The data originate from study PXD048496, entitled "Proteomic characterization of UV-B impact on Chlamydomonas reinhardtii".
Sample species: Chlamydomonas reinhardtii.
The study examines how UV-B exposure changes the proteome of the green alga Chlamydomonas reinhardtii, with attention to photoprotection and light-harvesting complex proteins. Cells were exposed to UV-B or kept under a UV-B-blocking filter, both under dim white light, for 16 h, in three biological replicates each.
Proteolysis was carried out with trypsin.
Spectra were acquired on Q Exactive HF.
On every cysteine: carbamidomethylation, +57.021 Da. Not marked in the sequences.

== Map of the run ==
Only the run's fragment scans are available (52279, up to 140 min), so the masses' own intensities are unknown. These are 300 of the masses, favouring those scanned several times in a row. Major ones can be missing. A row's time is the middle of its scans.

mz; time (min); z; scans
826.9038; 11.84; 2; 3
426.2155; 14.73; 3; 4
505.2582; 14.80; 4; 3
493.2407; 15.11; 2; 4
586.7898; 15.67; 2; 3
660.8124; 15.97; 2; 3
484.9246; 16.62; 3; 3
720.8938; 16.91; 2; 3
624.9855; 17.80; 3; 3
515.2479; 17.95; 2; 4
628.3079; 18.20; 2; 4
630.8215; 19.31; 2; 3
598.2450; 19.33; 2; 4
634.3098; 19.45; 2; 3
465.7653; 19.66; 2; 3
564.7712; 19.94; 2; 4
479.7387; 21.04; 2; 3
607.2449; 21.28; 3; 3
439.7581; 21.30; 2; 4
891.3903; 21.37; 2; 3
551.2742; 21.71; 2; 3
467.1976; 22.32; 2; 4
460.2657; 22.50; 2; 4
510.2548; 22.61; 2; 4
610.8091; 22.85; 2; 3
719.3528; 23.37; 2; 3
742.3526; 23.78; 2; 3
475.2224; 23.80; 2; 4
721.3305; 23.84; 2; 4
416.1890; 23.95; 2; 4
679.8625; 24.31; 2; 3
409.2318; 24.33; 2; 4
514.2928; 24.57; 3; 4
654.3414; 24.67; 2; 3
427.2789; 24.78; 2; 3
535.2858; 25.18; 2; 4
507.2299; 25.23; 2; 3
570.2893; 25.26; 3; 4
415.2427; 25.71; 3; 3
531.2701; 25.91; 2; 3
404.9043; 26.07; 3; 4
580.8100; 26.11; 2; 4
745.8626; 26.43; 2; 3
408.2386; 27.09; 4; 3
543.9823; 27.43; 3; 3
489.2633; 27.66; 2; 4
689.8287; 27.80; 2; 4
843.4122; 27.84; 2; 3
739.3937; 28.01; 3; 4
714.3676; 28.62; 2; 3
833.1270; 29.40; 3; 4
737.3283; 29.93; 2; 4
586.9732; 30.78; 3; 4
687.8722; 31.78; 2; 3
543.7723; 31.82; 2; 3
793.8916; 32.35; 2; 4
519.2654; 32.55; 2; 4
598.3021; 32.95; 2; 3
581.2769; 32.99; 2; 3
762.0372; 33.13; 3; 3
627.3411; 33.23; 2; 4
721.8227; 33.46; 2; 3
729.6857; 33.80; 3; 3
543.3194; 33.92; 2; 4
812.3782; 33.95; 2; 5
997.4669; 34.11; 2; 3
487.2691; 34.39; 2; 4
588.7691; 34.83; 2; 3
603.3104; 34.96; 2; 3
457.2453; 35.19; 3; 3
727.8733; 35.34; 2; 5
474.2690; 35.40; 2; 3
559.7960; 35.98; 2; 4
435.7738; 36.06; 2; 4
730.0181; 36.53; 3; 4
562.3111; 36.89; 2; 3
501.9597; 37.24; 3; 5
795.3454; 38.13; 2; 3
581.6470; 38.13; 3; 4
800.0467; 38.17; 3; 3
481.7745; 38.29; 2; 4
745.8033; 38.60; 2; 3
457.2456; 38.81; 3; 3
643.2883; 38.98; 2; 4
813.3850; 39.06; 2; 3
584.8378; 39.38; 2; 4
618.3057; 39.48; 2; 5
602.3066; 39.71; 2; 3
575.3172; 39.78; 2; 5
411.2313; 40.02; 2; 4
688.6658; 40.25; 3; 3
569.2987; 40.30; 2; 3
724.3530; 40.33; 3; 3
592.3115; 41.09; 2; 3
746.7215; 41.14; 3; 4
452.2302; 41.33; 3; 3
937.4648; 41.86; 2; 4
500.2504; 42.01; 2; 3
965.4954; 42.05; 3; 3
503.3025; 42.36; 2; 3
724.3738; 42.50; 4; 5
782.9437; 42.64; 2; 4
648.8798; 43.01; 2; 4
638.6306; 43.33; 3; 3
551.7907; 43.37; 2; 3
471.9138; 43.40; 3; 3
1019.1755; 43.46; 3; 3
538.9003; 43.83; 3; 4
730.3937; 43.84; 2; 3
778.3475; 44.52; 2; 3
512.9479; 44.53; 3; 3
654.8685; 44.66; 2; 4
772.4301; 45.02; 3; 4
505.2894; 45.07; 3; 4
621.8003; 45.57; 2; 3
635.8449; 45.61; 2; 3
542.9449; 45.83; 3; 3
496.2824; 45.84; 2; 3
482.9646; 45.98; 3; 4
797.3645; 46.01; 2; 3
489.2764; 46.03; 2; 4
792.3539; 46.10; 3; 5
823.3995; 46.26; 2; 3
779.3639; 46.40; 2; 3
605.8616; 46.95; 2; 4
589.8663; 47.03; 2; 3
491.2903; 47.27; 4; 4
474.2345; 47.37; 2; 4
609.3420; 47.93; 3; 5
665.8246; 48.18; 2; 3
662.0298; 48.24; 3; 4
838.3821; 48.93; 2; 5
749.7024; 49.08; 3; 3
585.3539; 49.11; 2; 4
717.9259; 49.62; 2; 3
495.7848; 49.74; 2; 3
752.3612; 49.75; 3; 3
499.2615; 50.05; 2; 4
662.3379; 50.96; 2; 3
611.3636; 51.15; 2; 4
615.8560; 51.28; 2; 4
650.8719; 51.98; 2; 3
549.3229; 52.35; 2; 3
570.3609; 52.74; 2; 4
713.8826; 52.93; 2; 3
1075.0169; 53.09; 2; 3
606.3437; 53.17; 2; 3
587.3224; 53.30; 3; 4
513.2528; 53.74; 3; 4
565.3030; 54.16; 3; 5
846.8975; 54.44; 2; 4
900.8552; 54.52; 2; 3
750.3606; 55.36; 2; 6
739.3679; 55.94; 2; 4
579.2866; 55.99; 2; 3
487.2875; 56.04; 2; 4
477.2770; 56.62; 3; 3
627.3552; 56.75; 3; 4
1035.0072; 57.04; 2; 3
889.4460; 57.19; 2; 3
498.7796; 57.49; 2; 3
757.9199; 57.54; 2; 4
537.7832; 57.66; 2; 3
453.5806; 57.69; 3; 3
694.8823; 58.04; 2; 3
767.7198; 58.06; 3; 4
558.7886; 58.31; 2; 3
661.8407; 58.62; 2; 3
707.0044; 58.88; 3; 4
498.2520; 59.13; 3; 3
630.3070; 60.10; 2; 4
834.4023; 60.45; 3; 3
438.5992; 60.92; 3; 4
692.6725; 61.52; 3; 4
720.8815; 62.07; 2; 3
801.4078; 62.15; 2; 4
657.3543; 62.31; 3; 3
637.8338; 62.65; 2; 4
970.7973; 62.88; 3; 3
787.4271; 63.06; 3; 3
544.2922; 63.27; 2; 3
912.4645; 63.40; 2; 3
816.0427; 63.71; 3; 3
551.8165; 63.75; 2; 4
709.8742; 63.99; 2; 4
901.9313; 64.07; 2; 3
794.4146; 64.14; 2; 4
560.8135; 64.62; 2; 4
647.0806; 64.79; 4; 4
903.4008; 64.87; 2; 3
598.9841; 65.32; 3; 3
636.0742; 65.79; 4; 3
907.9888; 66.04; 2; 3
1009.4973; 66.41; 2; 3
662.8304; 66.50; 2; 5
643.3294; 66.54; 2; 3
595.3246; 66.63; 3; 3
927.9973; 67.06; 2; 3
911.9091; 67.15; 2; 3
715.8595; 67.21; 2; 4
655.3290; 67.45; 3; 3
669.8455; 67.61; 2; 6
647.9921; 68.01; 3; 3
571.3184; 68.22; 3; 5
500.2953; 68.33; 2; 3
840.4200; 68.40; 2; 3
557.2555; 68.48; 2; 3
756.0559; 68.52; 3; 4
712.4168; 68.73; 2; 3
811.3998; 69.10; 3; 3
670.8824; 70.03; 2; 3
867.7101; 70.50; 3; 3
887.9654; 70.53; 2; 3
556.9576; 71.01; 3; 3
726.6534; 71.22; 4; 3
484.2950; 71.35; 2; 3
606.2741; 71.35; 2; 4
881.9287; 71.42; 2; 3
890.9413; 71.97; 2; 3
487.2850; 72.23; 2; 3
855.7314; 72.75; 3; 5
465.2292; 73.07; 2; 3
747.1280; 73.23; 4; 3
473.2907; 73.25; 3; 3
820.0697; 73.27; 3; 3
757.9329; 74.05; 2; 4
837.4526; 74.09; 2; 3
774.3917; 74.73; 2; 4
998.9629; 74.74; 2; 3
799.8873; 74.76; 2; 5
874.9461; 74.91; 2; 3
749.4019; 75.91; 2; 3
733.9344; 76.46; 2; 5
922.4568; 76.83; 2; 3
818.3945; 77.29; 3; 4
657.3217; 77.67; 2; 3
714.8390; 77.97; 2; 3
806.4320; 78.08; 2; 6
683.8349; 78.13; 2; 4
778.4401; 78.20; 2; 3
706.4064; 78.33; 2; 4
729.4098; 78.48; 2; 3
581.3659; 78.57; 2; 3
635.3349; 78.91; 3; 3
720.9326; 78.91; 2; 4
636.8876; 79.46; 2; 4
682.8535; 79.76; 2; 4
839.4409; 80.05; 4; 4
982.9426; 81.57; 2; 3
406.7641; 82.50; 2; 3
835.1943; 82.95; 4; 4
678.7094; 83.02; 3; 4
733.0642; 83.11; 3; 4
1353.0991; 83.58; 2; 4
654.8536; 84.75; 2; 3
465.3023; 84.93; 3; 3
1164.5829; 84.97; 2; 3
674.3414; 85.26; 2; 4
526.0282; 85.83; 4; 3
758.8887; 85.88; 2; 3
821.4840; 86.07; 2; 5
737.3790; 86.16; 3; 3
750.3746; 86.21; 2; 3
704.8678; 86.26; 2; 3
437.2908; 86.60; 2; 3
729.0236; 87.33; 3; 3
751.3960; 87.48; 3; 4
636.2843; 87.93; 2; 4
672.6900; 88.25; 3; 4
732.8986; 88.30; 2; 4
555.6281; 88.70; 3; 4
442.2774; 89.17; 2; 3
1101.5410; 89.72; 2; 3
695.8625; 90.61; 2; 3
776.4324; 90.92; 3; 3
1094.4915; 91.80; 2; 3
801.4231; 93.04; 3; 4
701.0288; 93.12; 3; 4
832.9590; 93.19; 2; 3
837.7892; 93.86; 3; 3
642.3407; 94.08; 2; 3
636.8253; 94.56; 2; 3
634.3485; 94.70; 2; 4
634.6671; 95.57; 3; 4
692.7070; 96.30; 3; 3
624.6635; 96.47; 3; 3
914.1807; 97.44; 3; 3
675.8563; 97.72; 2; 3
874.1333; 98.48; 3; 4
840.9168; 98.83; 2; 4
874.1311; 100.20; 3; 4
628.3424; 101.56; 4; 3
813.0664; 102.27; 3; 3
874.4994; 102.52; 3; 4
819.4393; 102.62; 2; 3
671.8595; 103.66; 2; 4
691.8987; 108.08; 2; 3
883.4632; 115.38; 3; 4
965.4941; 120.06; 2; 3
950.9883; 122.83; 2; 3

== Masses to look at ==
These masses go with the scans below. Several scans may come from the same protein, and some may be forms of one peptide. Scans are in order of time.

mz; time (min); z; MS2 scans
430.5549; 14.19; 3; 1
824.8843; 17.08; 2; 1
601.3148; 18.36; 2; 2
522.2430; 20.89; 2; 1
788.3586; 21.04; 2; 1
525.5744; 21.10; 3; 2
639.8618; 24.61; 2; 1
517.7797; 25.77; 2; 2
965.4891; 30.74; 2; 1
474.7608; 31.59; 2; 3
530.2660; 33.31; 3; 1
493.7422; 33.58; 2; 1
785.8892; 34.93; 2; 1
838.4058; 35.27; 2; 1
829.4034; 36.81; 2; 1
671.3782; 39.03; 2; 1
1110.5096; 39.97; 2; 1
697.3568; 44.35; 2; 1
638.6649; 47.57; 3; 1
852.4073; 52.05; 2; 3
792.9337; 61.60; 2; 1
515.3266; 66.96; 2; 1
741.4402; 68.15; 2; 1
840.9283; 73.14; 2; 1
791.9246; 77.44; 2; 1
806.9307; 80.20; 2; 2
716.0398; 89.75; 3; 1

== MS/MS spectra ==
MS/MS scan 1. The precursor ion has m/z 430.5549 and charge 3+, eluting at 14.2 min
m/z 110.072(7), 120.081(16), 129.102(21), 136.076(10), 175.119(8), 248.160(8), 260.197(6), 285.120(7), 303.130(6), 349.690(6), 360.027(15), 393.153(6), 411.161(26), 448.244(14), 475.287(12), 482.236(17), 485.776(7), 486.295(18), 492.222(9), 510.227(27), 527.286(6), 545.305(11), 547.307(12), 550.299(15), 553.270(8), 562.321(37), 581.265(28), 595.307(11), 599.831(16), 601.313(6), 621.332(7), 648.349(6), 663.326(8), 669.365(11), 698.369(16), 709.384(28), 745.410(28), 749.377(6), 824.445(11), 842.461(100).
Fragment ions: y2 = 260.197 | y5 = 475.287 | y6 = 562.321 | y7 = 709.384 | b4 = 411.161 | b5 = 510.227 | b6 = 581.265 | y1-H2O = 129.102 | b4-H2O = 393.153 | b5-H2O = 492.222 | a5 = 482.236 | a6 = 553.270 | int SGSA = 303.130 | immonium H = 110.072 | immonium F = 120.081
Candidate sequences:
#1 HTGDVAFSGSAIK - 99%

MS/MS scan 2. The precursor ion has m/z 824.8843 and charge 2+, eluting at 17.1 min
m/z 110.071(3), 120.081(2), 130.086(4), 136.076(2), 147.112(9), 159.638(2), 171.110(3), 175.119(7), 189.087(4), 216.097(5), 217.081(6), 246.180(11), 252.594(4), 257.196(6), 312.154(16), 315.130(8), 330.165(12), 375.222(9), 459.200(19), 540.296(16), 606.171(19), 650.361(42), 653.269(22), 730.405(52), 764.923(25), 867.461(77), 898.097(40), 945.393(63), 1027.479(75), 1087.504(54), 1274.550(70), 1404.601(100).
Fragment ions: y1 = 147.112 | y2 = 246.180 | y3 = 375.222 | y7 = 730.405 | y8 = 867.461 | b2 = 217.081 | b3 = 330.165 | b4 = 459.200 | b11 = 1274.550 | y1-NH3 = 130.086 | b3-H2O = 312.154 | a2 = 189.087 | int GI = 171.110 | immonium H = 110.071 | immonium Y = 136.076
Candidate sequences:
#1 DTIEYCHGQGIEVK - 99%

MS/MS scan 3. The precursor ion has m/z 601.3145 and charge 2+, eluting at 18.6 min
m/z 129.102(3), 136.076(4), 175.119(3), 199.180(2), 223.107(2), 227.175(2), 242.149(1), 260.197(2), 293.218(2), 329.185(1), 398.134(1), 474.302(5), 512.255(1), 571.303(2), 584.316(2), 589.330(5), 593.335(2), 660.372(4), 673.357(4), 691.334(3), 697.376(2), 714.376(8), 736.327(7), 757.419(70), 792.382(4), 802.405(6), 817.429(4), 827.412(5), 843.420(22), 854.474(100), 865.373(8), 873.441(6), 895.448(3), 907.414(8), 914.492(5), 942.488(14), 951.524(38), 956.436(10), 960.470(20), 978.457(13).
Fragment ions: y1 = 175.119 | y4 = 474.302 | y5 = 589.330 | y6 = 660.372 | y7 = 757.419 | y8 = 854.474 | y9 = 951.524 | a2 = 223.107 | immonium Y = 136.076
Candidate sequences:
#1 YSPPPADIVSR - 99%

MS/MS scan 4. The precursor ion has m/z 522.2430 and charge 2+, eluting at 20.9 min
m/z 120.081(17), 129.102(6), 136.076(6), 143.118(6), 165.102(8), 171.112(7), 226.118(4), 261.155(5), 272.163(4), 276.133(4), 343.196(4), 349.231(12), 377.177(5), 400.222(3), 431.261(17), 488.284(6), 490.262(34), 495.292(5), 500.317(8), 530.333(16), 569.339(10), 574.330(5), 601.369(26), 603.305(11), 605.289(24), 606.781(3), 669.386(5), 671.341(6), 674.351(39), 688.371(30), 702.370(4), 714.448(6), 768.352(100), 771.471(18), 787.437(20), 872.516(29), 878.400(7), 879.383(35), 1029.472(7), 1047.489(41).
Fragment ions: y3 = 377.177 | y4 = 490.262 | y5 = 605.289 | y6 = 768.352 | b2 = 276.133 | y7-H2O = 878.400 | y7-NH3 = 879.383 | immonium F = 120.081 | immonium Y = 136.076
Candidate sequences:
#1 FQYDLSDR - 99%

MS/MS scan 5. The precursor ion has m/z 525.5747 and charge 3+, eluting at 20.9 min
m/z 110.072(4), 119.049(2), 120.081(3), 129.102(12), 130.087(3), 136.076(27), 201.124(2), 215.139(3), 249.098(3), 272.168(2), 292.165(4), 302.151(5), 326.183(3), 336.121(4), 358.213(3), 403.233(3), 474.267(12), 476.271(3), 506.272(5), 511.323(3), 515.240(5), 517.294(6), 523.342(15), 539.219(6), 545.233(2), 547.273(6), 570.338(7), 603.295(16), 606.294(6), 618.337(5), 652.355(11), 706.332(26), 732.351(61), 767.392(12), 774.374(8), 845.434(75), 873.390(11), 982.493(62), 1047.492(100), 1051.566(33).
Fragment ions: y3 = 403.233 | y4 = 474.267 | y6 = 732.351 | y7 = 845.434 | y8 = 982.493 | y12^2 = 706.332 | b3 = 336.121 | y9-NH3^2 = 547.273 | immonium H = 110.072 | immonium Y = 136.076
Candidate sequences:
#1 YGDEQHLEEALDR - 99%

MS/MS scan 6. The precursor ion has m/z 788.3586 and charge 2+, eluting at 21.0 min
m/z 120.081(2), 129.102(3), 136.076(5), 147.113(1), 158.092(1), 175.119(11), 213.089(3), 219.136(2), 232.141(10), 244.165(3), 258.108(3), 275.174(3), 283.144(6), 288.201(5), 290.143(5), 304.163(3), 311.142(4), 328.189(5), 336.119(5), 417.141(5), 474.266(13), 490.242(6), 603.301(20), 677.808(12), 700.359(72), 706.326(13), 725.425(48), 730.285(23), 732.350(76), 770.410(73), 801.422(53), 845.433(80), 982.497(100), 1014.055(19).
Fragment ions: y1 = 175.119 | y2 = 290.143 | y4 = 474.266 | y5 = 603.301 | y6 = 732.350 | y7 = 845.433 | y8 = 982.497 | y11^2 = 677.808 | y12^2 = 706.326 | b3 = 336.119 | b6 = 730.285 | y1-NH3 = 158.092 | int EQ = 258.108 | immonium Y = 136.076
Candidate sequences:
#1 YGDEQHLEEALDR via the M+1 peak - 99%

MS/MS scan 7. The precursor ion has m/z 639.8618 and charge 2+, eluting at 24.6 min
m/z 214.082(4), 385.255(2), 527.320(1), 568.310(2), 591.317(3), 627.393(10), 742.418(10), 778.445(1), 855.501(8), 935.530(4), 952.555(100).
Fragment ions: y3 = 385.255 | y5 = 627.393 | y6 = 742.418 | y7 = 855.501 | y8 = 952.555 | b2 = 214.082 | y8-NH3 = 935.530 | int PIDNK = 568.310
Candidate sequences:
#1 [Formyl]-NALPIDNKPIR - 85%
#2 something else - 15%

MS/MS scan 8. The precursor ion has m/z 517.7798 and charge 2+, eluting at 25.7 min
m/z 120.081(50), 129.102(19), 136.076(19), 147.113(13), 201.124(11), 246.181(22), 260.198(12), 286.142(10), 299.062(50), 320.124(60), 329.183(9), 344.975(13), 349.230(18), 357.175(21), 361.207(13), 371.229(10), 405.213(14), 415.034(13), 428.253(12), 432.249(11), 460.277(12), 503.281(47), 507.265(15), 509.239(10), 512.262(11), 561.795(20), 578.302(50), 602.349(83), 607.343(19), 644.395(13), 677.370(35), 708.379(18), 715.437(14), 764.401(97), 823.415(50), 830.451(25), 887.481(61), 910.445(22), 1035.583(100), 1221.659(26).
Fragment ions: y1 = 147.113 | y2 = 246.181 | y3 = 361.207 | y4 = 432.249 | y5 = 503.281 | y6 = 602.349 | y7 = 715.437 | y8 = 830.451 | y9 = 887.481 | b3 = 320.124 | y1-H2O = 129.102 | int GDI = 286.142 | int VAAD = 357.175 | immonium F = 120.081
Candidate sequences:
#1 FGDIVAADVK - 99%

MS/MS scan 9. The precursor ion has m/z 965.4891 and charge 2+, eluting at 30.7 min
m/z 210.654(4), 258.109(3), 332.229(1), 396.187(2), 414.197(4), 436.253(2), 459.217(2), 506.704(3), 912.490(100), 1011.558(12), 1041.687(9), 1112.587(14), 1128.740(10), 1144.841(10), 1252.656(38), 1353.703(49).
Fragment ions: y9 = 912.490 | y10 = 1011.558 | y11 = 1112.587 | b3 = 258.109 | b5 = 414.197 | y13-CH4SO = 1252.656 | y14-CH4SO = 1353.703 | b5-H2O = 396.187
Candidate sequences:
#1 AADVGVTGM[Oxidation]TVPTASNPLGR - 90%

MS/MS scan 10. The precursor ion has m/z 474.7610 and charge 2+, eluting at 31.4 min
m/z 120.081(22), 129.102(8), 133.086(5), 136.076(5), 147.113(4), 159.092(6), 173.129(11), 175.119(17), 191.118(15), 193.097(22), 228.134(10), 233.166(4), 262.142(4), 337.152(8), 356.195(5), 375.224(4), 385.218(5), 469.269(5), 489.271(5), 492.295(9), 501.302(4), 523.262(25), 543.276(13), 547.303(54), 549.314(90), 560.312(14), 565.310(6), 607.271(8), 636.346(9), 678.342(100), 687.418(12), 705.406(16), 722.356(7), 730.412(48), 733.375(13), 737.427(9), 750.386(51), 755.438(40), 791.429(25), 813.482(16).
Fragment ions: y1 = 147.113 | y2 = 262.142 | y3 = 375.224 | y4 = 489.271 | y5 = 560.312 | y7 = 730.412 | y1-H2O = 129.102 | y5-NH3 = 543.276 | a2 = 191.118 | immonium F = 120.081
Candidate sequences:
#1 AFGLANIDK - 99%

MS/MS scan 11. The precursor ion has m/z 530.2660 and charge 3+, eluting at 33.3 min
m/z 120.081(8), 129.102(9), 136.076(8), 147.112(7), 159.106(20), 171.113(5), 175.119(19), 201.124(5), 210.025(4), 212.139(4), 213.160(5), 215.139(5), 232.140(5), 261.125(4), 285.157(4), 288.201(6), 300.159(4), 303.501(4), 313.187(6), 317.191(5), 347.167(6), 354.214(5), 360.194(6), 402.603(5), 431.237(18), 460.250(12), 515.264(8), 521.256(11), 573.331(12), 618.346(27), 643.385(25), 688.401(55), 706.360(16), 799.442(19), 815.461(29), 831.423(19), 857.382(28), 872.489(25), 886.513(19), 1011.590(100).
Fragment ions: y1 = 175.119 | y2 = 232.140 | y3 = 347.167 | y4 = 460.250 | y5 = 573.331 | y8 = 831.423 | y10^2 = 515.264
Candidate sequences:
#1 ESELTPTGSNLLDGR - 90%

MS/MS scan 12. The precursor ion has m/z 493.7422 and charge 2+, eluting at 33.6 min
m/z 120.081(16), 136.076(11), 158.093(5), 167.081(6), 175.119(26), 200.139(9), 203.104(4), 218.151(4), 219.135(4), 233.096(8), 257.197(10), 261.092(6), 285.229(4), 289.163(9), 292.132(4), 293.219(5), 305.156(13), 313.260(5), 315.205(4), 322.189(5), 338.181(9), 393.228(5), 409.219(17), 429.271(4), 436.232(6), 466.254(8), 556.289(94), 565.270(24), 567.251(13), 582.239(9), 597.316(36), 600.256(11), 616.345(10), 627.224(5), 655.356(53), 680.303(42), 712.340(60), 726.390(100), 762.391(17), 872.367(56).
Fragment ions: y1 = 175.119 | y2 = 338.181 | y3 = 409.219 | y4 = 556.289 | y5 = 655.356 | y6 = 726.390 | b2 = 261.092 | y1-NH3 = 158.093 | a2 = 233.096 | immonium F = 120.081 | immonium Y = 136.076
Candidate sequences:
#1 EMAVFAYR - 99%
Probable second peptide in the scan: LCDFGFAR [z=2] - y3 = 393.228 | y5 = 597.316 | y6 = 712.340 | y7 = 872.367

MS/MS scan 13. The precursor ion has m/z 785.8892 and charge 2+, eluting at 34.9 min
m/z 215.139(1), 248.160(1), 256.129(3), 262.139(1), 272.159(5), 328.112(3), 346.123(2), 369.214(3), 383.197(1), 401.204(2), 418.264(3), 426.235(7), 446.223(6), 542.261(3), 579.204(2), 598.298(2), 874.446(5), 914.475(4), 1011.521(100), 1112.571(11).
Fragment ions: y9 = 914.475 | y10 = 1011.521 | y11 = 1112.571 | b3 = 346.123 | b3-H2O = 328.112 | int LT = 215.139 | int PTG = 256.129
Candidate sequences:
#1 ESELTPTGSNLLD[Dehydrated]GR - 25%
#2 ESELTPTGS[Dehydrated]NLLDGR - 10%
#3 something else - 65%
The site of the modification is ambiguous.

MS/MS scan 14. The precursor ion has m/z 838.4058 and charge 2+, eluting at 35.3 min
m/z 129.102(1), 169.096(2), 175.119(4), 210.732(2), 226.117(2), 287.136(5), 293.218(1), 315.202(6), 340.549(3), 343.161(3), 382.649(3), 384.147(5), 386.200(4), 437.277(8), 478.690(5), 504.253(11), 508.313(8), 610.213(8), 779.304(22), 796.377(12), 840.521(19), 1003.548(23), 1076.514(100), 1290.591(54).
Fragment ions: y1 = 175.119 | y6 = 504.253 | y8 = 779.304 | y11 = 1076.514 | y13 = 1290.591 | b4 = 287.136 | b5 = 386.200 | int AGVD = 343.161
Candidate sequences:
#1 TGAGVDVALICDGSGAGR - 90%

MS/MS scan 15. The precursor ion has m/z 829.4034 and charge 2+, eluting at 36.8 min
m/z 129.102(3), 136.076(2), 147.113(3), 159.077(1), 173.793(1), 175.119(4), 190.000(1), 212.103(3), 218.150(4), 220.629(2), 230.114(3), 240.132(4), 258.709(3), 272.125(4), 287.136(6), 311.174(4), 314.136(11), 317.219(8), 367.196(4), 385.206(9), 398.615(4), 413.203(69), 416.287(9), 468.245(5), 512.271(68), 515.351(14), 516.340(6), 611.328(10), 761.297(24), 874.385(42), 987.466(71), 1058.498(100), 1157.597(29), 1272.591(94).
Relative to scan 14, this peptide measures about 18.00 Da lighter. Shared peaks include that scan's b4 and y1. Moved by the same mass: that scan's y8 to 761.297, y11 to 1058.498, y13 to 1272.591.
Fragment ions: y1 = 175.119 | y8 = 761.297 | y9 = 874.385 | y10 = 987.466 | y11 = 1058.498 | y13 = 1272.591 | b2 = 159.077 | b3 = 230.114 | b4 = 287.136 | b3-H2O = 212.103 | int GVD = 272.125 | int VDVA = 385.206
Candidate sequences:
#1 TGAGVDVALICD[Dehydrated]GSGAGR - 65%
#2 TGAGVDVALICDGS[Dehydrated]GAGR - 20%
#3 something else - 15%
The site of the modification is ambiguous.

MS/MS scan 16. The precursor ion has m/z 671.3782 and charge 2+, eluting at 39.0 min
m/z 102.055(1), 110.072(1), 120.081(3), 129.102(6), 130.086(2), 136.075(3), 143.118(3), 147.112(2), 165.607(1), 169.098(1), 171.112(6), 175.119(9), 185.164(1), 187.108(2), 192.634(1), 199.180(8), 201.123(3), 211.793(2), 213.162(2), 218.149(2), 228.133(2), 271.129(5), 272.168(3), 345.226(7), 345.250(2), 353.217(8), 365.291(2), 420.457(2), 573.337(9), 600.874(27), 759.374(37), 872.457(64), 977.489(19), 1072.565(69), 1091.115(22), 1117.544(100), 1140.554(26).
Fragment ions: y1 = 175.119 | y3 = 345.226 | y7 = 759.374 | y8 = 872.457 | y10 = 1072.565 | b2 = 171.112 | a2 = 143.118 | int VS-H2O = 169.098 | int VS = 187.108 | int SL = 201.123 | int LN = 228.133
Candidate sequences:
#1 AVVSLLNANDAVR - 99%

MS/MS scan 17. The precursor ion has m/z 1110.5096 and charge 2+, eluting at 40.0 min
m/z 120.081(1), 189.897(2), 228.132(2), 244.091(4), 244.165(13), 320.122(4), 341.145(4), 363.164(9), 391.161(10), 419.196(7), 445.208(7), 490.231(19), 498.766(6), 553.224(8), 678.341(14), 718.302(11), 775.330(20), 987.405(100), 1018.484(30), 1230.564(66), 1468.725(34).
Fragment ions: y2 = 244.165 | y6 = 678.341 | y10 = 1018.484 | y12 = 1230.564 | b3 = 244.091 | b4 = 391.161 | b5 = 490.231 | a4 = 363.164 | int VQ = 228.132 | int DGF = 320.122 | int DGPA = 341.145 | int PDGPAD = 553.224 | immonium F = 120.081
Candidate sequences:
#1 ADGFVVQTGDPDGPADGYVDPK - 90%

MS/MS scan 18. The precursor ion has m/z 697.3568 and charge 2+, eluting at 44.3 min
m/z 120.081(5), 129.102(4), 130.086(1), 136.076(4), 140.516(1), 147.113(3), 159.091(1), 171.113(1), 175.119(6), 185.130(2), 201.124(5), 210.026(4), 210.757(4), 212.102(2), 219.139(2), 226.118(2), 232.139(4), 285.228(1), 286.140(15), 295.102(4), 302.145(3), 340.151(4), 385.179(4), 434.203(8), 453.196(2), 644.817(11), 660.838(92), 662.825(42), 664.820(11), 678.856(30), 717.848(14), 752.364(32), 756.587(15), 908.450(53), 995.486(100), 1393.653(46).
Fragment ions: y1 = 175.119 | y7 = 752.364 | y9 = 908.450 | y10 = 995.486 | b2 = 171.113 | b3 = 286.140 | y3-NH3 = 302.145 | int LS = 201.124 | int FNAT = 434.203 | immonium F = 120.081
Candidate sequences:
#1 LGDLSGVFNATGSR - 90%

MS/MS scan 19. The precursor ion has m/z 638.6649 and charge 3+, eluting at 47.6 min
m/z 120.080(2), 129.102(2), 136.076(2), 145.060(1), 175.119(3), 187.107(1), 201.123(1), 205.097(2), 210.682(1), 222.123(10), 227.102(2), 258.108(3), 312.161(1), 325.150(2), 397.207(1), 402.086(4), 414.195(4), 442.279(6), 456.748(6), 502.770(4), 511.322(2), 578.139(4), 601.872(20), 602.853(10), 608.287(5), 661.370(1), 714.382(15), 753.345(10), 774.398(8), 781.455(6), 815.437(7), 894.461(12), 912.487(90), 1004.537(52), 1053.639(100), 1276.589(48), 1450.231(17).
Relative to scan 9, this peptide measures about 15.99 Da lighter. The peaks in common include scan 9's b3, b5 and y9.
Fragment ions: y1 = 175.119 | y4 = 442.279 | y7 = 714.382 | y8 = 815.437 | y9 = 912.487 | y9^2 = 456.748 | b3 = 258.108 | b5 = 414.195
Candidate sequences:
#1 AADVGVTGMTVPTASNPLGR - 90%

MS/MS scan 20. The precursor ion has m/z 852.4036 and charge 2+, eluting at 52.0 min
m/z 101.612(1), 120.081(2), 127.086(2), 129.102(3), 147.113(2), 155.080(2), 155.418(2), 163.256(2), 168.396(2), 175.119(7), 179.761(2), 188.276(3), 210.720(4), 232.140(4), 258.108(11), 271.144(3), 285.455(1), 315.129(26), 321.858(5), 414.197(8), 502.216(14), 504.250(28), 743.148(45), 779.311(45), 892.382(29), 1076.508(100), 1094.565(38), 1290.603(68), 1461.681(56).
Compared with scan 14, this peptide measures about 28.00 Da heavier. Shared peaks include scan 14's y1, y6, y8, y11 and y13. Shifted by that mass: scan 14's b4 to 315.129, b5 to 414.197.
Fragment ions: y1 = 175.119 | y2 = 232.140 | y6 = 504.250 | y8 = 779.311 | y9 = 892.382 | y11 = 1076.508 | y13 = 1290.603 | b3 = 258.108 | b4 = 315.129 | b5 = 414.197
Candidate sequences:
#1 [Formyl]-TGAGVDVALICDGSGAGR - 85%
#2 something else - 15%

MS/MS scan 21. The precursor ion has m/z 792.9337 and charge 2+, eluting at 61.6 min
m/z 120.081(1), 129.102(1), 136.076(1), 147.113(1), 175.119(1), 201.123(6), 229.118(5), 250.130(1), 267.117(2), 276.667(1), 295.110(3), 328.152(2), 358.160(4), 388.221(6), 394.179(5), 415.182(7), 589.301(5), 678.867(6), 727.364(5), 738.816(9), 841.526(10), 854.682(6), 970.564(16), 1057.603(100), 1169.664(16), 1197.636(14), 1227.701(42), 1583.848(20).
Fragment ions: y1 = 147.113 | y4 = 388.221 | y8 = 841.526 | y9 = 970.564 | y10 = 1057.603 | y12 = 1227.701 | y13^2 = 678.867 | b2 = 229.118 | b3 = 358.160 | b4 = 415.182 | b11 = 1197.636 | y1-H2O = 129.102 | a2 = 201.123
Candidate sequences:
#1 DLEGISEALRIPGSK - 99%

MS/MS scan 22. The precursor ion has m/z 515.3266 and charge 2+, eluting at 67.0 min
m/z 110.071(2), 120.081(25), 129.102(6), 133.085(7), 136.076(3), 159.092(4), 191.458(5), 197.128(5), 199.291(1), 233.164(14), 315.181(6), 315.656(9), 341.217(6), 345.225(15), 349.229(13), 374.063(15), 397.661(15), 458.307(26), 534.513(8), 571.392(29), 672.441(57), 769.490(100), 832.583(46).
Fragment ions: y3 = 345.225 | y4 = 458.307 | y5 = 571.392 | y6 = 672.441 | y7 = 769.490 | a2 = 233.164 | immonium F = 120.081
Candidate sequences:
#1 FLPTLIGIR - 99%

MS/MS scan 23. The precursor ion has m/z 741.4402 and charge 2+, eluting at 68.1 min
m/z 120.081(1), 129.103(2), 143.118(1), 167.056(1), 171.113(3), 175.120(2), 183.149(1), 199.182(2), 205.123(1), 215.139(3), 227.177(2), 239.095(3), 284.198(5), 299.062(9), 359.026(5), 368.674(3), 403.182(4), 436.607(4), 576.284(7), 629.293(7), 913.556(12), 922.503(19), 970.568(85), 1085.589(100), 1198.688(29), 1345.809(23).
Fragment ions: y1 = 175.120 | y8 = 913.556 | y9 = 970.568 | y10 = 1085.589 | y11 = 1198.688 | b2 = 171.113 | b3 = 284.198 | a2 = 143.118 | int LL-CO = 199.182 | int LT = 215.139 | int LL = 227.177
Candidate sequences:
#1 VALLDGPNTVLTLR - 90%

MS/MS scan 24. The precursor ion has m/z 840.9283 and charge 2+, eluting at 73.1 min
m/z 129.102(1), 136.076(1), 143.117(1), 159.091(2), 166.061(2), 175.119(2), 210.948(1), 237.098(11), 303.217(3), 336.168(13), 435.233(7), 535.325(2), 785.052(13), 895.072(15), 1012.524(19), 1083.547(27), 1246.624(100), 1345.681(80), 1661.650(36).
Fragment ions: y1 = 175.119 | y9 = 1012.524 | y10 = 1083.547 | y11 = 1246.624 | y12 = 1345.681 | b1 = 166.061 | b2 = 237.098 | b3 = 336.168 | b4 = 435.233 | immonium Y = 136.076
Candidate sequences:
#1 [Formyl]-HAVVYATGINTFFGR - 90%

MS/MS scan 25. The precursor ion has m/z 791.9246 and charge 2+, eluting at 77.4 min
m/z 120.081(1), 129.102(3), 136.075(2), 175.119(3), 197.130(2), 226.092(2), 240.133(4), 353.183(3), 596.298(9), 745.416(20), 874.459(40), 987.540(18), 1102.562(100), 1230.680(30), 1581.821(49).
Fragment ions: y1 = 175.119 | y7 = 745.416 | y8 = 874.459 | y9 = 987.540 | y10 = 1102.562 | y11 = 1230.680 | b3 = 353.183 | b5 = 596.298 | a2 = 197.130
Candidate sequences:
#1 [Gln->pyro-Glu]-QIQKDLEGISEALR - 90%

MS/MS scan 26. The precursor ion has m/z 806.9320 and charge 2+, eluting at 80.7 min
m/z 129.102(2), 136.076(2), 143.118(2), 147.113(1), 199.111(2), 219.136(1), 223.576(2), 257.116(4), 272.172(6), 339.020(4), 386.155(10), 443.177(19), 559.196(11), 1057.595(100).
Fragment ions: y1 = 147.113 | y10 = 1057.595 | b2 = 257.116 | b3 = 386.155 | b4 = 443.177 | y1-H2O = 129.102
Candidate sequences:
#1 [Formyl]-DLEGISEALRIPGSK - 40%
#2 something else - 60%

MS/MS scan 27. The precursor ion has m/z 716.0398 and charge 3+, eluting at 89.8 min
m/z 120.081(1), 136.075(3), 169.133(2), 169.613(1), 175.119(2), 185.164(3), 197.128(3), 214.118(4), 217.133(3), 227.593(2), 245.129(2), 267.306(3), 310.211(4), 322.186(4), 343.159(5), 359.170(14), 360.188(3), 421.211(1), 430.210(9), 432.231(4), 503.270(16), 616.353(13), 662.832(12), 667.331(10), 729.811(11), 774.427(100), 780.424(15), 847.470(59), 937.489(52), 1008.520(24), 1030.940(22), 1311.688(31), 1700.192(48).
Fragment ions: y1 = 175.119 | y3 = 432.231 | y4 = 503.270 | y5 = 616.353 | y7 = 774.427 | y8 = 937.489 | y9 = 1008.520 | b2 = 214.118 | b3 = 343.159 | b6 = 667.331 | b7 = 780.424 | int PV-CO = 169.133 | int PV = 197.128 | int PF-CO = 217.133 | int PF = 245.129 | int PVL = 310.211 | int PFN = 359.170 | immonium F = 120.081 | immonium Y = 136.075
Candidate sequences:
#1 VNEQPVLPFNAYGTLAWAR - 99%

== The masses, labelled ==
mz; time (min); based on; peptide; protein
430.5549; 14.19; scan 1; HTGDVAFSGSAIK; PMA2
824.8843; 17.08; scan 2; DTIEYCHGQGIEVK; PMA2
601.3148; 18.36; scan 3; YSPPPADIVSR; adenylate kinase (A8JDN2)
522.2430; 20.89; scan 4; FQYDLSDR; Uncharacterized protein (A8J525)
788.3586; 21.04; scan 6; YGDEQHLEEALDR via the M+1 peak; Thylakoid membrane protein (A8JF87)
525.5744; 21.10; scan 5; YGDEQHLEEALDR; Thylakoid membrane protein (A8JF87)
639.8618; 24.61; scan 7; [Formyl]-NALPIDNKPIR; peptidylprolyl isomerase (A8IRU6)
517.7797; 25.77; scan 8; FGDIVAADVK; PMA2
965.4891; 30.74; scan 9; AADVGVTGM[Oxidation]TVPTASNPLGR; PMA2
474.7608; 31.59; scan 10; AFGLANIDK; peptidylprolyl isomerase (A8IRU6)
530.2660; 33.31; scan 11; ESELTPTGSNLLDGR; peptidylprolyl isomerase (A8IRU6)
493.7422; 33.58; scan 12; EMAVFAYR; Adenylosuccinate lyase (A0A2K3CZ88)
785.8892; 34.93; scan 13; ESELTPTGSNLLD[Dehydrated]GR (only a guess); peptidylprolyl isomerase (A8IRU6), if the peptide is right
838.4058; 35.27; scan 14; TGAGVDVALICDGSGAGR; Thylakoid membrane protein (A8JF87)
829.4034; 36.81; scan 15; TGAGVDVALICD[Dehydrated]GSGAGR (site uncertain); Thylakoid membrane protein (A8JF87)
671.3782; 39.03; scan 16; AVVSLLNANDAVR; UBC core domain-containing protein (A0A2K3D2N2)
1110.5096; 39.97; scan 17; ADGFVVQTGDPDGPADGYVDPK; peptidylprolyl isomerase (A8IRU6)
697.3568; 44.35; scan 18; LGDLSGVFNATGSR; UBC core domain-containing protein (A0A2K3D2N2)
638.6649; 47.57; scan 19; AADVGVTGMTVPTASNPLGR; PMA2
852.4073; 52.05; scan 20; [Formyl]-TGAGVDVALICDGSGAGR; Thylakoid membrane protein (A8JF87)
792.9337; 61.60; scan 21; DLEGISEALRIPGSK; peptidylprolyl isomerase (A8IRU6)
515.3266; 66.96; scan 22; FLPTLIGIR; Thylakoid membrane protein (A8JF87)
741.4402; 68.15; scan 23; VALLDGPNTVLTLR; Uncharacterized protein (A8J525)
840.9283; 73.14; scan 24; [Formyl]-HAVVYATGINTFFGR; PMA2
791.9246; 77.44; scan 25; [Gln->pyro-Glu]-QIQKDLEGISEALR; peptidylprolyl isomerase (A8IRU6)
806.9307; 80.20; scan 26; [Formyl]-DLEGISEALRIPGSK (only a guess); peptidylprolyl isomerase (A8IRU6), if the peptide is right
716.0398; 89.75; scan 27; VNEQPVLPFNAYGTLAWAR; peptidylprolyl isomerase (A8IRU6)

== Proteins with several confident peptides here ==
- Scans 1, 2, 8, 9, 19 and 24: 5 peptides of Plasma membrane ATPase (PMA2, Q93Z22). These scans cover residues 158-167, 203-215, 220-234, 511-524 and 990-1009 of its 1081 residues.
- Scans 4 and 23: 2 peptides of Uncharacterized protein (CHLRE_09g416800v5, A8J525). These scans cover residues 5-12 and 120-133 of its 213 residues.
- Scans 5, 6, 14, 15, 20 and 22: 3 peptides of Thylakoid membrane protein (CHLRE_16g665250v5, A8JF87). These scans cover residues 158-170, 184-192 and 237-254 of its 276 residues.
- Scans 7, 10, 11, 17, 21, 25 and 27: 7 peptides of peptidylprolyl isomerase (CHLRE_03g189800v5, A8IRU6). These scans cover residues 89-118, 151-159, 272-293, 324-342 and 360-374 of its 413 residues. Scans 13 and 26 may belong here too.
- Scans 16 and 18: 2 peptides of UBC core domain-containing protein (CHLRE_12g510300v5, A0A2K3D2N2). These scans cover residues 506-519 and 713-725 of its 1430 residues.